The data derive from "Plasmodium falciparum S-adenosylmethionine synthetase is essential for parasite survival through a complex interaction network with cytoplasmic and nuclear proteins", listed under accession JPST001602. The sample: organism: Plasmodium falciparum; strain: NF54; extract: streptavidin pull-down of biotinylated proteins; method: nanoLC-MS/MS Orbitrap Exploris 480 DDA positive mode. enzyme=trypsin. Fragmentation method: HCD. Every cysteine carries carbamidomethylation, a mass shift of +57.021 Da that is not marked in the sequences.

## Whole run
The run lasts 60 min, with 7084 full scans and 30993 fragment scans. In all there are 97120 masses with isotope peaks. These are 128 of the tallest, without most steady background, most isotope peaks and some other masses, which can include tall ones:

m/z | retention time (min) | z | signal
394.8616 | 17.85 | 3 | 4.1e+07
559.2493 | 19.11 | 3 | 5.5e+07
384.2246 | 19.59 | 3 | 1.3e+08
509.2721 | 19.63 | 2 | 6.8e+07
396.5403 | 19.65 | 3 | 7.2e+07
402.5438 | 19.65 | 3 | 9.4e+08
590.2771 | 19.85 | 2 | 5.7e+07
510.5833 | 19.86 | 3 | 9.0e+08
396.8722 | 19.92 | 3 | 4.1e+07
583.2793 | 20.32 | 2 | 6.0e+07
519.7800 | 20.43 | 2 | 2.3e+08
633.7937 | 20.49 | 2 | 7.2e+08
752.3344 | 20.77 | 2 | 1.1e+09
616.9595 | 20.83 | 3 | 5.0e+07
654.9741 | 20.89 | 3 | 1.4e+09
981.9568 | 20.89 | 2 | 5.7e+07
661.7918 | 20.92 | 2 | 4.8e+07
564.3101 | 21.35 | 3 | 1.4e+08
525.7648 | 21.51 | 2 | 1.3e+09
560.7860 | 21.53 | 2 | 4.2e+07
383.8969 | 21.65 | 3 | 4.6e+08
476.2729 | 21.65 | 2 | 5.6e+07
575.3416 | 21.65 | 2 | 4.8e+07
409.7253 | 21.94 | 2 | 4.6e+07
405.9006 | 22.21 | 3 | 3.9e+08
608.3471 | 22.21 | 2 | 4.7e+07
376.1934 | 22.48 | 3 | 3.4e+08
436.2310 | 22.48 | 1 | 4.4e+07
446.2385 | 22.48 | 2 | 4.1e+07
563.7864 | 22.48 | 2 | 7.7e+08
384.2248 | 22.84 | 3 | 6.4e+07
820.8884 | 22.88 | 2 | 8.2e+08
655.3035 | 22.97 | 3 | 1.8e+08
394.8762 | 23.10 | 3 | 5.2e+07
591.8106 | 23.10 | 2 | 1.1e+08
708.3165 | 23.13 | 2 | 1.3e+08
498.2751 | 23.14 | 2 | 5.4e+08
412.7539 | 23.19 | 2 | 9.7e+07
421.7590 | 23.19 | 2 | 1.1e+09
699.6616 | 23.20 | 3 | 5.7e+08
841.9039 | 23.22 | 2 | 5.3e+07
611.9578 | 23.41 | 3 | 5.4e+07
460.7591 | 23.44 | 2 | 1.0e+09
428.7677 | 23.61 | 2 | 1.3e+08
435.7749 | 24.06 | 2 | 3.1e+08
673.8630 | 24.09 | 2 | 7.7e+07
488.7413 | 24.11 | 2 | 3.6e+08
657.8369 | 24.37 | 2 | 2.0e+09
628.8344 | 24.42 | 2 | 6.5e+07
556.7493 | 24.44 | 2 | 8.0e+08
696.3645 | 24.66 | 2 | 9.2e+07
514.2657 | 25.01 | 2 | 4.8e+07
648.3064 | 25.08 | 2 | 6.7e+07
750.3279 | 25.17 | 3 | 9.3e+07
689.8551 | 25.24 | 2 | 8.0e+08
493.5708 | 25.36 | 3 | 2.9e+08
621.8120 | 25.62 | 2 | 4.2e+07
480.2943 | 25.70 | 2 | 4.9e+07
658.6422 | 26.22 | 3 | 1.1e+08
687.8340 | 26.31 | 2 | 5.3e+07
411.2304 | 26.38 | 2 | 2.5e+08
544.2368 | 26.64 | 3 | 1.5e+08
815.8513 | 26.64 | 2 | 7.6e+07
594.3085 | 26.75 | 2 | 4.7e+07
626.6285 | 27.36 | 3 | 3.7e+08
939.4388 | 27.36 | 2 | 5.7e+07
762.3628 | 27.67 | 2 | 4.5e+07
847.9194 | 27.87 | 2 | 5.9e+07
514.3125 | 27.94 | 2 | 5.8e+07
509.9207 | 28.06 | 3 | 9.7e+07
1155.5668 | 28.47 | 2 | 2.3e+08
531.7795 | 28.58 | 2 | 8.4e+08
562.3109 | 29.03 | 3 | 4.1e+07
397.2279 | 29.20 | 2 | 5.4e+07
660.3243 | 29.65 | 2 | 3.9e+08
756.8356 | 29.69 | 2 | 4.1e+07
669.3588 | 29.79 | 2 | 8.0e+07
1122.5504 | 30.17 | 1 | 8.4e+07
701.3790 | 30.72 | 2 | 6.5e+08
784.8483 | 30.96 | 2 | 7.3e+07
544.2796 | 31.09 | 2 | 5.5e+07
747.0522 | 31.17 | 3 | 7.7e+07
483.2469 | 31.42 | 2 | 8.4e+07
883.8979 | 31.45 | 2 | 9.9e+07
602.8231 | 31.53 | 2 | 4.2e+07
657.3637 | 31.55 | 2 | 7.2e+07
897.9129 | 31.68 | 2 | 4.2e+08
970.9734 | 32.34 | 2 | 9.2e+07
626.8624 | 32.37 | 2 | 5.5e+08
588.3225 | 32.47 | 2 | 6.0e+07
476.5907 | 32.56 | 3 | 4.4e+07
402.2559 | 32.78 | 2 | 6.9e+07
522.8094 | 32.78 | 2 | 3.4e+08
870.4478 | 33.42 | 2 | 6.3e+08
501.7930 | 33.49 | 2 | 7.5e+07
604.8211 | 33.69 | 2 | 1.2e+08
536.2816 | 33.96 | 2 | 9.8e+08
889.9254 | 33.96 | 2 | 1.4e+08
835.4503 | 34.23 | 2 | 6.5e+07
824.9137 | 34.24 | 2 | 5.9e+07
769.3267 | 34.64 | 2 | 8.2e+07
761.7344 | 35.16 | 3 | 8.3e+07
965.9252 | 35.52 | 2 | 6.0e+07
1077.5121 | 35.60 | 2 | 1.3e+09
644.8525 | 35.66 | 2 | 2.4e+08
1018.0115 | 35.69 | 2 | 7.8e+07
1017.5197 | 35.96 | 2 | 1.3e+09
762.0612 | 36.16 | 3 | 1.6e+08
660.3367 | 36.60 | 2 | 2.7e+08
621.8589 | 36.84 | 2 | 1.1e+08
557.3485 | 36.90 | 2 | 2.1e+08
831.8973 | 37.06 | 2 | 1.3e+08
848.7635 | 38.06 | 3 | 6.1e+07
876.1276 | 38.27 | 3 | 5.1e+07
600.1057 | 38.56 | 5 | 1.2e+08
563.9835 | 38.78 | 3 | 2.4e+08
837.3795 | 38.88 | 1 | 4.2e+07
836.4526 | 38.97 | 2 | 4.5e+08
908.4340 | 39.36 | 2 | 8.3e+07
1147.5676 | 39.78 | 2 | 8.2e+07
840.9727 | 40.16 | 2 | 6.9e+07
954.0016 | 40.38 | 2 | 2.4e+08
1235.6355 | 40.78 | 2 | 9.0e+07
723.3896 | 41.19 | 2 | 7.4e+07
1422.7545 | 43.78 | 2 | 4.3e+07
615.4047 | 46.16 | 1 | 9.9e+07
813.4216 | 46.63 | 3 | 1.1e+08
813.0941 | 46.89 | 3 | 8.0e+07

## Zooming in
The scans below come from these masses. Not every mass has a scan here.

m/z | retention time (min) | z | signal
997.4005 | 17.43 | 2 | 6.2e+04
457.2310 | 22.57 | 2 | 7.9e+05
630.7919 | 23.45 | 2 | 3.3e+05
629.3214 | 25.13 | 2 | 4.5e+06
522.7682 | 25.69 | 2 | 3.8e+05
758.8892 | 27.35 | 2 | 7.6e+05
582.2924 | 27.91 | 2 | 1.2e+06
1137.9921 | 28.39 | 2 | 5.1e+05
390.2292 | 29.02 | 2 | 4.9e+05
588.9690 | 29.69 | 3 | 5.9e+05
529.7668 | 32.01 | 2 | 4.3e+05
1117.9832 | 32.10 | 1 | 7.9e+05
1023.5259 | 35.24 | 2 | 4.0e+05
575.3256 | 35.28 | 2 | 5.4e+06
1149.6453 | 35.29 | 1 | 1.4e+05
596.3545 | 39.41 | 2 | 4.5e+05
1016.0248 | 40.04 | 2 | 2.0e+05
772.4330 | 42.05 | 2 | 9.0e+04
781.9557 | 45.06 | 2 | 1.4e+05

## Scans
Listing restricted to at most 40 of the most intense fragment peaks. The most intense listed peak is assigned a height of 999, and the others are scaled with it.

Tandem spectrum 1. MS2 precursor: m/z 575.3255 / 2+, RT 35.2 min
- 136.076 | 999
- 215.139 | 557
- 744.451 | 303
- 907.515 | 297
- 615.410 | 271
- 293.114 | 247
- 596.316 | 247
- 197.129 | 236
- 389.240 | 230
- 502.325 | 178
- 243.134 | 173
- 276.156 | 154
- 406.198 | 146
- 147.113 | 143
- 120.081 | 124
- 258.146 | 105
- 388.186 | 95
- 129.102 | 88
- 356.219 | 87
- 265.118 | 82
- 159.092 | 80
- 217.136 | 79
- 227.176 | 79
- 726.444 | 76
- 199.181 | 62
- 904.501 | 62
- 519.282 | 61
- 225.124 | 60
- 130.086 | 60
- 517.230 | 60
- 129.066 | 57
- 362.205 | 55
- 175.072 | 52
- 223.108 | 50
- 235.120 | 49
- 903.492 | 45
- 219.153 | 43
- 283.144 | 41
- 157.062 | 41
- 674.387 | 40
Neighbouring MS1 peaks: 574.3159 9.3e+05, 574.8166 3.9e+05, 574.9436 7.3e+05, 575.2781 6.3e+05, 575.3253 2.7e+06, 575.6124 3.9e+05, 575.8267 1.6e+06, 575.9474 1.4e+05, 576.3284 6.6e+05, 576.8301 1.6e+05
Peak assignments: y1 +K 147.113 | y2 +E 276.156 | y3 +L 389.240 | y4 +L 502.325 | y5 +L 615.410 | y6 +E 744.451 | y7 +Y 907.515 | b2 +EL 243.134 | b3 +Y 406.198 | y1-H2O 129.102 | y1-NH3 130.086 | y2-H2O 258.146 | y6-H2O 726.444 | b2-H2O 225.124 | b3-H2O 388.186 | b4-H2O 517.230 | a2 215.139 | internal LL-CO 199.181 | internal LL 227.176 | internal YE-CO 265.118 | internal YE 293.114 | internal ELL 356.219 | internal LYEL 519.282 | Y immonium 136.076
Proposed peptide: ELYELLLEK (99%)

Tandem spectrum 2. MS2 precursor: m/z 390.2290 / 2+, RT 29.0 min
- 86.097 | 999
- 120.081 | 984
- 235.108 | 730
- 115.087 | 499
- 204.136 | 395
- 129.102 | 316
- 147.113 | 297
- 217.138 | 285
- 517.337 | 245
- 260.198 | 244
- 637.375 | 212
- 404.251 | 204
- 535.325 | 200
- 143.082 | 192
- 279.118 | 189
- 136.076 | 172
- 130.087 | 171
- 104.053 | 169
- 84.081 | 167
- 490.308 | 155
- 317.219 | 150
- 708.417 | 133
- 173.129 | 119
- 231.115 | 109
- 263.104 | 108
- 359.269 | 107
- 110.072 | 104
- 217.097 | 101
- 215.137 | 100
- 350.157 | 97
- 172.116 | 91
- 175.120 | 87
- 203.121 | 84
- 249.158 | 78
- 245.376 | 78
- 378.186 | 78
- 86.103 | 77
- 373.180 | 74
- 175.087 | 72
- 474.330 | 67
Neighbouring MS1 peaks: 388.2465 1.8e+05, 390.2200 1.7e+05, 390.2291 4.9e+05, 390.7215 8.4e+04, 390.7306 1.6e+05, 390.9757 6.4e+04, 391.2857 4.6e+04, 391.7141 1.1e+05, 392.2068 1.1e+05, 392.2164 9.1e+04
Peak assignments: y1 +K 147.113 | y2 +L 260.198 | y3 +V 359.269 | y4 +M 490.308 | y5 +F 637.375 | y6 +A 708.417 | b2 +AA 143.082 | y1-H2O 129.102 | y1-NH3 130.087 | a2 115.087 | internal MV-CO 203.121 | internal MV 231.115 | internal FM 279.118 | internal AFM 350.157 | internal FMV 378.186 | K-NH3 immonium 84.081 | L/I immonium 86.097 | M immonium 104.053 | F immonium 120.081
Proposed peptide: AAFMVLK (99%)

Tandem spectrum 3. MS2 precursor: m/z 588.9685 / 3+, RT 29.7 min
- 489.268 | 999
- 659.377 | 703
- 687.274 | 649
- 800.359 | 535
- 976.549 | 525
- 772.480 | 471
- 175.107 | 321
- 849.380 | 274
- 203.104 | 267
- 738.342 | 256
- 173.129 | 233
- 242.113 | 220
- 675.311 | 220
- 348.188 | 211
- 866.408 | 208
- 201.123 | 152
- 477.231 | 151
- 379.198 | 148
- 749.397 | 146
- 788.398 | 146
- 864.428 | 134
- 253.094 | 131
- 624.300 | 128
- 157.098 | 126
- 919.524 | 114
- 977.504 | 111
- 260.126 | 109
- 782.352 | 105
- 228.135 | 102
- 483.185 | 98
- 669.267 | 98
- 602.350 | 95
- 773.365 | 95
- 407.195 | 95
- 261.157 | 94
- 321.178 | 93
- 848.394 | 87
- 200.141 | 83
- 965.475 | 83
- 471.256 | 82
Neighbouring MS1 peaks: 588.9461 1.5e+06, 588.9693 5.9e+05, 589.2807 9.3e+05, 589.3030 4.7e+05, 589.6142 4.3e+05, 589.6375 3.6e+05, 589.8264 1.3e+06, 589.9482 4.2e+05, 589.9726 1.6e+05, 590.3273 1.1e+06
Peak assignments: y4^2 261.157 | y6 +NN 749.397 | y7 +D 864.428 | y8 +L 977.504 | b2 +IS 201.123 | b6 675.311 | b7 +L 788.398 | a2 173.129
Proposed peptide: ISSHSYLLDNNFNIK (90%)
Probable second peptide in the scan: HDETFGLVQNFESNK, 3+, precursor 588.95. Ions: b2 253.094 | y3 348.188 | y4 477.231 | b4 483.185 | y5 624.300 | b6 687.274 | y6 738.342 | b7 800.359 | y8 965.475

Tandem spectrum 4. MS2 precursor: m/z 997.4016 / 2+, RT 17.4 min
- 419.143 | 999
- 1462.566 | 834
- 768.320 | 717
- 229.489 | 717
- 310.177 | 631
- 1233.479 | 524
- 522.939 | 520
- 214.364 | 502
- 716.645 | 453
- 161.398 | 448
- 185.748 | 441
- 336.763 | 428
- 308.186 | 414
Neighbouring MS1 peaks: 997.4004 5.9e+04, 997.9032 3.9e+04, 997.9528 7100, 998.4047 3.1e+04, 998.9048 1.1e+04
Peak assignments: y2 +YK 310.177 | y6 768.320 | y12 1462.566 | b4 419.143
Proposed peptide: SSEDINDSSYQDNNDYK (90%)

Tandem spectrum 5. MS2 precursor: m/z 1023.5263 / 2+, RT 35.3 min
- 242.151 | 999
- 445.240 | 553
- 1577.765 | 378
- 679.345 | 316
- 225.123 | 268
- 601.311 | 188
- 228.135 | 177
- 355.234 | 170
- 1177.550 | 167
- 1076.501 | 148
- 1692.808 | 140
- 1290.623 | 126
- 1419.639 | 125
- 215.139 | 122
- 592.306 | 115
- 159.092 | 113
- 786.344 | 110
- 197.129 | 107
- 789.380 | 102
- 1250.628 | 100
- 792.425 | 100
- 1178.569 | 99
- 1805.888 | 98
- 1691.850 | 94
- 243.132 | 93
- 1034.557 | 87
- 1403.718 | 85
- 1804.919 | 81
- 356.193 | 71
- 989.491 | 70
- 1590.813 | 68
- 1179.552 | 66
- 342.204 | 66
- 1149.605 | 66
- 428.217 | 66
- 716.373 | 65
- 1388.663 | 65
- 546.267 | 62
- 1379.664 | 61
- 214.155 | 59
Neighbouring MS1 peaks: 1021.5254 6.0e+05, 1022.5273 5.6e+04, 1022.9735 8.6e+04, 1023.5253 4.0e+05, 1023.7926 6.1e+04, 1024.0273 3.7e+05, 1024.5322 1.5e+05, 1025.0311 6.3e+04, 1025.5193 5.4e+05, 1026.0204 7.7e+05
Peak assignments: y4 445.240 | y5 +F 592.306 | y6 +S 679.345 | y7 +I 792.425 | y9 +EL 1034.557 | y11 +TD 1250.628 | y12 +E 1379.664 | y14 +PT 1577.765 | y14^2 789.380 | y16 +IN 1804.919 | b2 +IQ 242.151 | b3 +I 355.234 | y4-NH3 428.217 | b2-NH3 225.123 | a2 214.155 | internal EL-CO 215.139 | internal IN 228.135 | internal EL 243.132 | internal QIN 356.193
Proposed peptide: IQINPTETDELISFPSNK (99%)

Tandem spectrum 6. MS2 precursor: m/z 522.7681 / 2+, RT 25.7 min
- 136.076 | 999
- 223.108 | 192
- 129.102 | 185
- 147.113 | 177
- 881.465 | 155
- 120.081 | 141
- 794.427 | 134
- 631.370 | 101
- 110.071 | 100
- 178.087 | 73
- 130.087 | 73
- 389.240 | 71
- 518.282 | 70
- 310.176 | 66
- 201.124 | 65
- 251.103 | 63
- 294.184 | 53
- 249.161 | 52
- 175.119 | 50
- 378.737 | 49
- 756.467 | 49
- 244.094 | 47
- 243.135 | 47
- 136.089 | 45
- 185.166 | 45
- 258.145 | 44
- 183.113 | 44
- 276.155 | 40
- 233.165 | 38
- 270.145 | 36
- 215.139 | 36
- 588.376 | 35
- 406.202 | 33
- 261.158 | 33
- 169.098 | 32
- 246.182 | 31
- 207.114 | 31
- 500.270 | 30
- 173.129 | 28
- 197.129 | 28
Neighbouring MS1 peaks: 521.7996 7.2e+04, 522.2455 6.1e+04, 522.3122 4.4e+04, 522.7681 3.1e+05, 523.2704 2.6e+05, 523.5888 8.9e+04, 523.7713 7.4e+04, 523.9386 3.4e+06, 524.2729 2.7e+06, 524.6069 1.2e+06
Peak assignments: y1 +K 147.113 | y2 +E 276.155 | y3 +L 389.240 | y4 +E 518.282 | y5 +I 631.370 | y6 +Y 794.427 | y7 +S 881.465 | b2 +YS 251.103 | y1-H2O 129.102 | y1-NH3 130.087 | y2-H2O 258.145 | y4-H2O 500.270 | a2 223.108 | internal IE-CO 215.139 | internal IE 243.135 | Y immonium 136.076
Proposed peptide: YSYIELEK (99%)

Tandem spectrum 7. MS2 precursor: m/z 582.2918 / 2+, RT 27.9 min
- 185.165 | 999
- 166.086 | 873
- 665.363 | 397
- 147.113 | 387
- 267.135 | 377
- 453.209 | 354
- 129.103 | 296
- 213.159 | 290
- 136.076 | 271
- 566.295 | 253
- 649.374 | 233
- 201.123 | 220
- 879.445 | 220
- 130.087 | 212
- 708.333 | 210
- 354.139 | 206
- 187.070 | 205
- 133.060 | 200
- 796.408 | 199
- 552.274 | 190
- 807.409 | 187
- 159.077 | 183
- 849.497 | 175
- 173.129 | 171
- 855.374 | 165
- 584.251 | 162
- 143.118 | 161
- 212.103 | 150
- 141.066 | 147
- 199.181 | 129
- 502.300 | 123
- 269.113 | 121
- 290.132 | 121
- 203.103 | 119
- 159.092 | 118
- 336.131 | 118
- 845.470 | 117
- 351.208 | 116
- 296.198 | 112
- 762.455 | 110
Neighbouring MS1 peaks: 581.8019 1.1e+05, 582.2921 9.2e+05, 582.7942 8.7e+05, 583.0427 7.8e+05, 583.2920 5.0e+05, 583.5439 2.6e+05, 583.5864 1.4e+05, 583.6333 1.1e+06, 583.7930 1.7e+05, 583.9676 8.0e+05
Peak assignments: y1 +F 166.086 | y2 +T 267.135 | b2 +IV 213.159 | b5 +ESH 566.295 | b6 +V 665.363 | b7 +M 796.408 | b8-H2O 879.445 | a2 185.165 | internal ESH-H2O 336.131 | internal ESH 354.139 | internal VESH 453.209
Proposed peptide: IVESHVMTTF (99%)

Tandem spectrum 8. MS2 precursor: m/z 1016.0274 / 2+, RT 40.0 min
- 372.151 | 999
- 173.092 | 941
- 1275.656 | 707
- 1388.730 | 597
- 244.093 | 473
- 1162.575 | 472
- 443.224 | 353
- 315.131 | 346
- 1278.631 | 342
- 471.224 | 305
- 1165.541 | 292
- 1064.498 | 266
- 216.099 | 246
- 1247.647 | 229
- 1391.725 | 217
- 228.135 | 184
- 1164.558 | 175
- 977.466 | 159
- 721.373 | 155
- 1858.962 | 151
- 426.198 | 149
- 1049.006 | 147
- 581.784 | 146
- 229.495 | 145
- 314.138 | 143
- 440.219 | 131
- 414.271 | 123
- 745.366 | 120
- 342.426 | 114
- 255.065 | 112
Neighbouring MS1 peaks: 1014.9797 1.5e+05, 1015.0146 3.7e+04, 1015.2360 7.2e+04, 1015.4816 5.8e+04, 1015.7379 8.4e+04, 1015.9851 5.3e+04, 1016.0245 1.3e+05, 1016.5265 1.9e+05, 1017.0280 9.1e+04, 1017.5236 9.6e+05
Peak assignments: y2 +PG 173.092 | b2 +NE 244.093 | b3 +A 315.131 | b4 +G 372.151 | b5 +V 471.224 | b12 1275.656 | b17 1858.962 | a2 216.099 | a5 443.224 | internal NL 228.135
Proposed peptide: NEAGVPMVNLLHNENIIPG (75%)

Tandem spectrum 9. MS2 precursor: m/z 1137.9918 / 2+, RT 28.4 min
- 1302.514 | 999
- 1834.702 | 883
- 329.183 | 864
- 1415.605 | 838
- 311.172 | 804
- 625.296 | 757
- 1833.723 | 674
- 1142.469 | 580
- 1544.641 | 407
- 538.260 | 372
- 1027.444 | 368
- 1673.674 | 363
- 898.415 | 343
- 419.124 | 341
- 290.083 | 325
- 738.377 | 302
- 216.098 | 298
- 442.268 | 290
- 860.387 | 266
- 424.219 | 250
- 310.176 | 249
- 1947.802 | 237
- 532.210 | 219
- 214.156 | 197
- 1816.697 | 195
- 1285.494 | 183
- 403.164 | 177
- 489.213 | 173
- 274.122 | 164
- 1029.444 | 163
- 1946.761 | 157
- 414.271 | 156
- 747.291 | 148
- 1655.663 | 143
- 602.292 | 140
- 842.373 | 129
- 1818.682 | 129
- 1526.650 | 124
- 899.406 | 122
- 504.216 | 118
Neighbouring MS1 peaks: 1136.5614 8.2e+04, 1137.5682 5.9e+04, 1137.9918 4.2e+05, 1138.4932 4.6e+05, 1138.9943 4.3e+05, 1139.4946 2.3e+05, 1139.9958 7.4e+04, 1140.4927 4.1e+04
Peak assignments: y2 +YK 310.176 | y3 +N 424.219 | y4 +N 538.260 | y5 +S 625.296 | y6 +L 738.377 | y7 +C 898.415 | y8 +E 1027.444 | y9 +D 1142.469 | y10 +C 1302.514 | y11 +L 1415.605 | y12 +E 1544.641 | y13 +E 1673.674 | y14 +C 1833.723 | y15 +I 1946.761 | b3 +LSQ 329.183 | b4 +I 442.268 | b5 +C 602.292 | b7 +EE 860.387 | y10-NH3 1285.494 | y12-H2O 1526.650 | y13-H2O 1655.663 | y14-NH3 1816.697 | b3-H2O 311.172 | b7-H2O 842.373 | b15-NH3 1834.702 | b16-H2O 1947.802 | a4 414.271 | internal SQ 216.098 | internal IC 274.122 | internal CE 290.083 | internal ICE 403.164 | internal CEE 419.124 | internal SQIC 489.213 | internal ICEE 532.210
Proposed peptide: LSQICEELCDECLSNNYK (99%)

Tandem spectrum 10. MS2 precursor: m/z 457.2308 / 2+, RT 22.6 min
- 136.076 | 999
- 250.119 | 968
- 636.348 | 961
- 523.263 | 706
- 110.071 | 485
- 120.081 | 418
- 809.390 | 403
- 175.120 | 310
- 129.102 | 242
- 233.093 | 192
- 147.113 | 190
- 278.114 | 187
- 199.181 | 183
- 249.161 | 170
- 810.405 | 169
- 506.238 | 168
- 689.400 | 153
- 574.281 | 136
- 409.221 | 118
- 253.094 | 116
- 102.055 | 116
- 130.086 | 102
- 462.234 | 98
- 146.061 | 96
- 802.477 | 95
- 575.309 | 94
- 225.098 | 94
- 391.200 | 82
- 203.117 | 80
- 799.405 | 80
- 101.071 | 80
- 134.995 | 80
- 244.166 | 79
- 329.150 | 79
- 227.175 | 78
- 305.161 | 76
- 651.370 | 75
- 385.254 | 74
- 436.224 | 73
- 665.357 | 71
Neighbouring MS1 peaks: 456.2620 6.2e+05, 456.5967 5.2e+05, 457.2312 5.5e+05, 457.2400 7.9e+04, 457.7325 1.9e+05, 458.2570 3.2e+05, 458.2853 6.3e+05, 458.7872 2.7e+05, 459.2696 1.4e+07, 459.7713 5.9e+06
Peak assignments: y1 +R 175.120 | y3 +SF 409.221 | y4 +N 523.263 | y5 +I 636.348 | y6 +Y 799.405 | b2 +NY 278.114 | b3 +I 391.200 | y2-NH3 305.161 | y4-NH3 506.238 | a2 250.119 | internal INSF 462.234 | F immonium 120.081 | Y immonium 136.076
Proposed peptide: NYINSFR (99%)

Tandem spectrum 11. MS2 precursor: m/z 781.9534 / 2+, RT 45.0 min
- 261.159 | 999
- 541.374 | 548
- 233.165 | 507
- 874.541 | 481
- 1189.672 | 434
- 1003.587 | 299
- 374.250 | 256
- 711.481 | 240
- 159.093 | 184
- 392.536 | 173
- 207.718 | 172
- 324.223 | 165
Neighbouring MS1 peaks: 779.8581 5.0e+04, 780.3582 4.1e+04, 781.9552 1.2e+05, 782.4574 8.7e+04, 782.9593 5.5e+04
Peak assignments: y5 541.374 | y7 +GL 711.481 | y8 +Y 874.541 | y9 +E 1003.587 | y10 +W 1189.672 | b2 +IF 261.159 | b3 +I 374.250 | a2 233.165 | W immonium 159.093
Proposed peptide: IFIWEYGLPVVVK (99%)

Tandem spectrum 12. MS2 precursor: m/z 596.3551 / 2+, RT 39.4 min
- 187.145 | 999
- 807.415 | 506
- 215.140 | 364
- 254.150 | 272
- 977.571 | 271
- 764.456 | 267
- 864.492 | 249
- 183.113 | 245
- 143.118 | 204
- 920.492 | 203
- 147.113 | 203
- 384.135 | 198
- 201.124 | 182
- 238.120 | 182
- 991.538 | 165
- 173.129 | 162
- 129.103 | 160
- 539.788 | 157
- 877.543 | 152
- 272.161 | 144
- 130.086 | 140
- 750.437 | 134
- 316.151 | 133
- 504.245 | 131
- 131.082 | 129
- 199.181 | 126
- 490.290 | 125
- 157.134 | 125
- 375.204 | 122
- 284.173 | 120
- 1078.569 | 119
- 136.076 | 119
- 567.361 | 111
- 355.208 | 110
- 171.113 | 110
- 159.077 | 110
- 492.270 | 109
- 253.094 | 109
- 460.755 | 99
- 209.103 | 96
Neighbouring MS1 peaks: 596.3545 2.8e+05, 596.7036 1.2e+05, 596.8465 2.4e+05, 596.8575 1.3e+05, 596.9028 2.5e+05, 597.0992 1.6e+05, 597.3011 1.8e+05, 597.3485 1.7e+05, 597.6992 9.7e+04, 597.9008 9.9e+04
Peak assignments: y1 +K 147.113 | y4 +EIT 490.290 | y6 +FI 750.437 | y7 +N 864.492 | y8 +L 977.571 | b2 +TL 215.140 | y1-H2O 129.103 | y1-NH3 130.086 | a2 187.145 | internal LNF 375.204 | internal NFIE 504.245
Proposed peptide: TLLNFIEITK (99%)

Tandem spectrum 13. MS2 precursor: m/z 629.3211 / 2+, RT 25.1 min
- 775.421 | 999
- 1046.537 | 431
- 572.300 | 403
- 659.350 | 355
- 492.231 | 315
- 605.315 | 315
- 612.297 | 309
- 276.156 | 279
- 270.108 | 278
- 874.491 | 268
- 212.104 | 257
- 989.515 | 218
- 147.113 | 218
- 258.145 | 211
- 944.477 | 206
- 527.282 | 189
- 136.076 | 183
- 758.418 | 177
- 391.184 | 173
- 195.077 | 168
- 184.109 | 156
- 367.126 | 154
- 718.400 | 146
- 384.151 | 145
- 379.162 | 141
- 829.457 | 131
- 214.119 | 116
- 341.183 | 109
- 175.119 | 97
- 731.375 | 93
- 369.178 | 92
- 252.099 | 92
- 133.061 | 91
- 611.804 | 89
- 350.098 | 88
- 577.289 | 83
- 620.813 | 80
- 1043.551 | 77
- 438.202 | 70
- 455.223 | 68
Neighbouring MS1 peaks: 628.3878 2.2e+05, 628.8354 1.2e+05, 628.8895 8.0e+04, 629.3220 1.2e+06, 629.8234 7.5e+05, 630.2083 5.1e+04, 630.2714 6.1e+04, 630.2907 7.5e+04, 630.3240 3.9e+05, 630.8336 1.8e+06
Peak assignments: y1 +K 147.113 | y2 +E 276.156 | y3 +D 391.184 | y4 +T 492.231 | y5 +L 605.315 | y6 +L 718.400 | y7 +G 775.421 | y8 +V 874.491 | y9 +D 989.515 | y10 +G 1046.537 | y11^2 +P 572.300 | b2 +NP 212.104 | b4 +GD 384.151 | y2-H2O 258.145 | b2-NH3 195.077 | b3-NH3 252.099 | b4-NH3 367.126 | a2 184.109 | parent-NH3^2 620.813 | internal PGD 270.108 | internal PGDV 369.178
Proposed peptide: NPGDVGLLTDEK (99%)
Probable second peptide in the scan: VNVDAVGGEALGR, 2+, precursor 628.84. Ions: y1 175.119 | b2 214.119 | y7 659.350 | y8 758.418 | y9 829.457 | y10 944.477 | y11 1043.551

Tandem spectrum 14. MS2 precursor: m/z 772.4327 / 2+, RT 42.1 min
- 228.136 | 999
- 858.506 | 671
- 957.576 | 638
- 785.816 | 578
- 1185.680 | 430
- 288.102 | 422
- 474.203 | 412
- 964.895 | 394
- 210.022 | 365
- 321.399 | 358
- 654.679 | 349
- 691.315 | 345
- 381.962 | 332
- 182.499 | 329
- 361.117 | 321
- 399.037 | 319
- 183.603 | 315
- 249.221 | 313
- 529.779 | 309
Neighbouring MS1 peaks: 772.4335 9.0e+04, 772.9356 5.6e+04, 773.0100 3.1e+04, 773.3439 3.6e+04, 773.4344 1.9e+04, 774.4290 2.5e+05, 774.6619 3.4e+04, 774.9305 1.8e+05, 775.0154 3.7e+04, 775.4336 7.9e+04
Peak assignments: y8 858.506 | y9 +V 957.576 | y11 +DI 1185.680 | b2 +LN 228.136 | b4 +MD 474.203 | internal NMD 361.117
Proposed peptide: LNMDIVSGLNNLIK (90%)

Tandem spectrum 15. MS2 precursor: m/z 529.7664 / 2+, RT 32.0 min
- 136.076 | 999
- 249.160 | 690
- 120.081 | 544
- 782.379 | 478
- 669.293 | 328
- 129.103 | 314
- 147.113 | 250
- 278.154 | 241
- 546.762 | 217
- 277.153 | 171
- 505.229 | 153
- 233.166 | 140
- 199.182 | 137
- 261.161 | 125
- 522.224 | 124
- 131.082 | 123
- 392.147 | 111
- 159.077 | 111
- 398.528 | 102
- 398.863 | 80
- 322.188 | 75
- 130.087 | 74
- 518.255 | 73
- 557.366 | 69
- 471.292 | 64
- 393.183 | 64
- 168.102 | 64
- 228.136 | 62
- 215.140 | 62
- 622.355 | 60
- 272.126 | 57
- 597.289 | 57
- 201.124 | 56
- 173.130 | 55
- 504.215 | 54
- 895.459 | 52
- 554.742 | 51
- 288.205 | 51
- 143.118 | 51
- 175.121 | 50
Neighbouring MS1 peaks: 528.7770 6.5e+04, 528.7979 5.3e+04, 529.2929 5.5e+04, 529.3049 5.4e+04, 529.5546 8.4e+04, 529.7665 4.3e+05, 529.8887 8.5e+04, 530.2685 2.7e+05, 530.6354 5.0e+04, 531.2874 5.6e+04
Peak assignments: y1 +K 147.113 | y2 +M 278.154 | y3 +D 393.183 | y4 +E 522.224 | y5 +F 669.293 | y6 +I 782.379 | y7 +I 895.459 | b2 +YI 277.153 | y1-H2O 129.103 | y1-NH3 130.087 | y4-H2O 504.215 | a2 249.160 | internal IF-CO 233.166 | internal IF 261.161 | internal FED 392.147 | internal IFED 505.229 | F immonium 120.081 | Y immonium 136.076
Proposed peptide: YIIFEDMK (99%)

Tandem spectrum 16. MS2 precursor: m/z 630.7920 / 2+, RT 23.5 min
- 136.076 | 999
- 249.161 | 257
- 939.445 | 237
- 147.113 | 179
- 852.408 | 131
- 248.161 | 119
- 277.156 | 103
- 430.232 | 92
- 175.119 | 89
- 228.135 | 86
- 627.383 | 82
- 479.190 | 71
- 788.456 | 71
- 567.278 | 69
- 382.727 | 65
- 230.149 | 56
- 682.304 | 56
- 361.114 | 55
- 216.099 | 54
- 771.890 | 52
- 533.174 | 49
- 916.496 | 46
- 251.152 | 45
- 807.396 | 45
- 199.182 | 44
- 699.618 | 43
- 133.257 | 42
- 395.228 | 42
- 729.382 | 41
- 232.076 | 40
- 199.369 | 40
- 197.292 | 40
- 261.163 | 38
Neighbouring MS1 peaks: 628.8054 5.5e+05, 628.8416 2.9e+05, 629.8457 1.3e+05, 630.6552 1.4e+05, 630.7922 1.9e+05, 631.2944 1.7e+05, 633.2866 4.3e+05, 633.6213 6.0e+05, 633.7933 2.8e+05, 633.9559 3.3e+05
Peak assignments: y1 +K 147.113 | y3 +TF 395.228 | y5 +GD 567.278 | y6 +D 682.304 | y8 +GI 852.408 | y9 +S 939.445 | y2-NH3 277.156 | Y immonium 136.076
Proposed peptide: TGYSGIDGDTFK (99%)

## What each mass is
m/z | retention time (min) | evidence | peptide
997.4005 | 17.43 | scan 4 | SSEDINDSSYQDNNDYK
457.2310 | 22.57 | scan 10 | NYINSFR
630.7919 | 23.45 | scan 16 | TGYSGIDGDTFK
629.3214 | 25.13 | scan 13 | NPGDVGLLTDEK
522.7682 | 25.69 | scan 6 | YSYIELEK
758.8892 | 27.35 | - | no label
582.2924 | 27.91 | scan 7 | IVESHVMTTF
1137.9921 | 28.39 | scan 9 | LSQICEELCDECLSNNYK
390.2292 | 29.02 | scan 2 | AAFMVLK
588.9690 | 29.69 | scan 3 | ISSHSYLLDNNFNIK
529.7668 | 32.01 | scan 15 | YIIFEDMK
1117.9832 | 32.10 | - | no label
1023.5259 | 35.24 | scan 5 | IQINPTETDELISFPSNK
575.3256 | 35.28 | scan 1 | ELYELLLEK
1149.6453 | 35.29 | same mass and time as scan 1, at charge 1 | ELYELLLEK
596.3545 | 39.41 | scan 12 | TLLNFIEITK
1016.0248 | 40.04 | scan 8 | NEAGVPMVNLLHNENIIPG (uncertain)
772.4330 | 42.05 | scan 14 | LNMDIVSGLNNLIK
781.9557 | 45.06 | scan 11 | IFIWEYGLPVVVK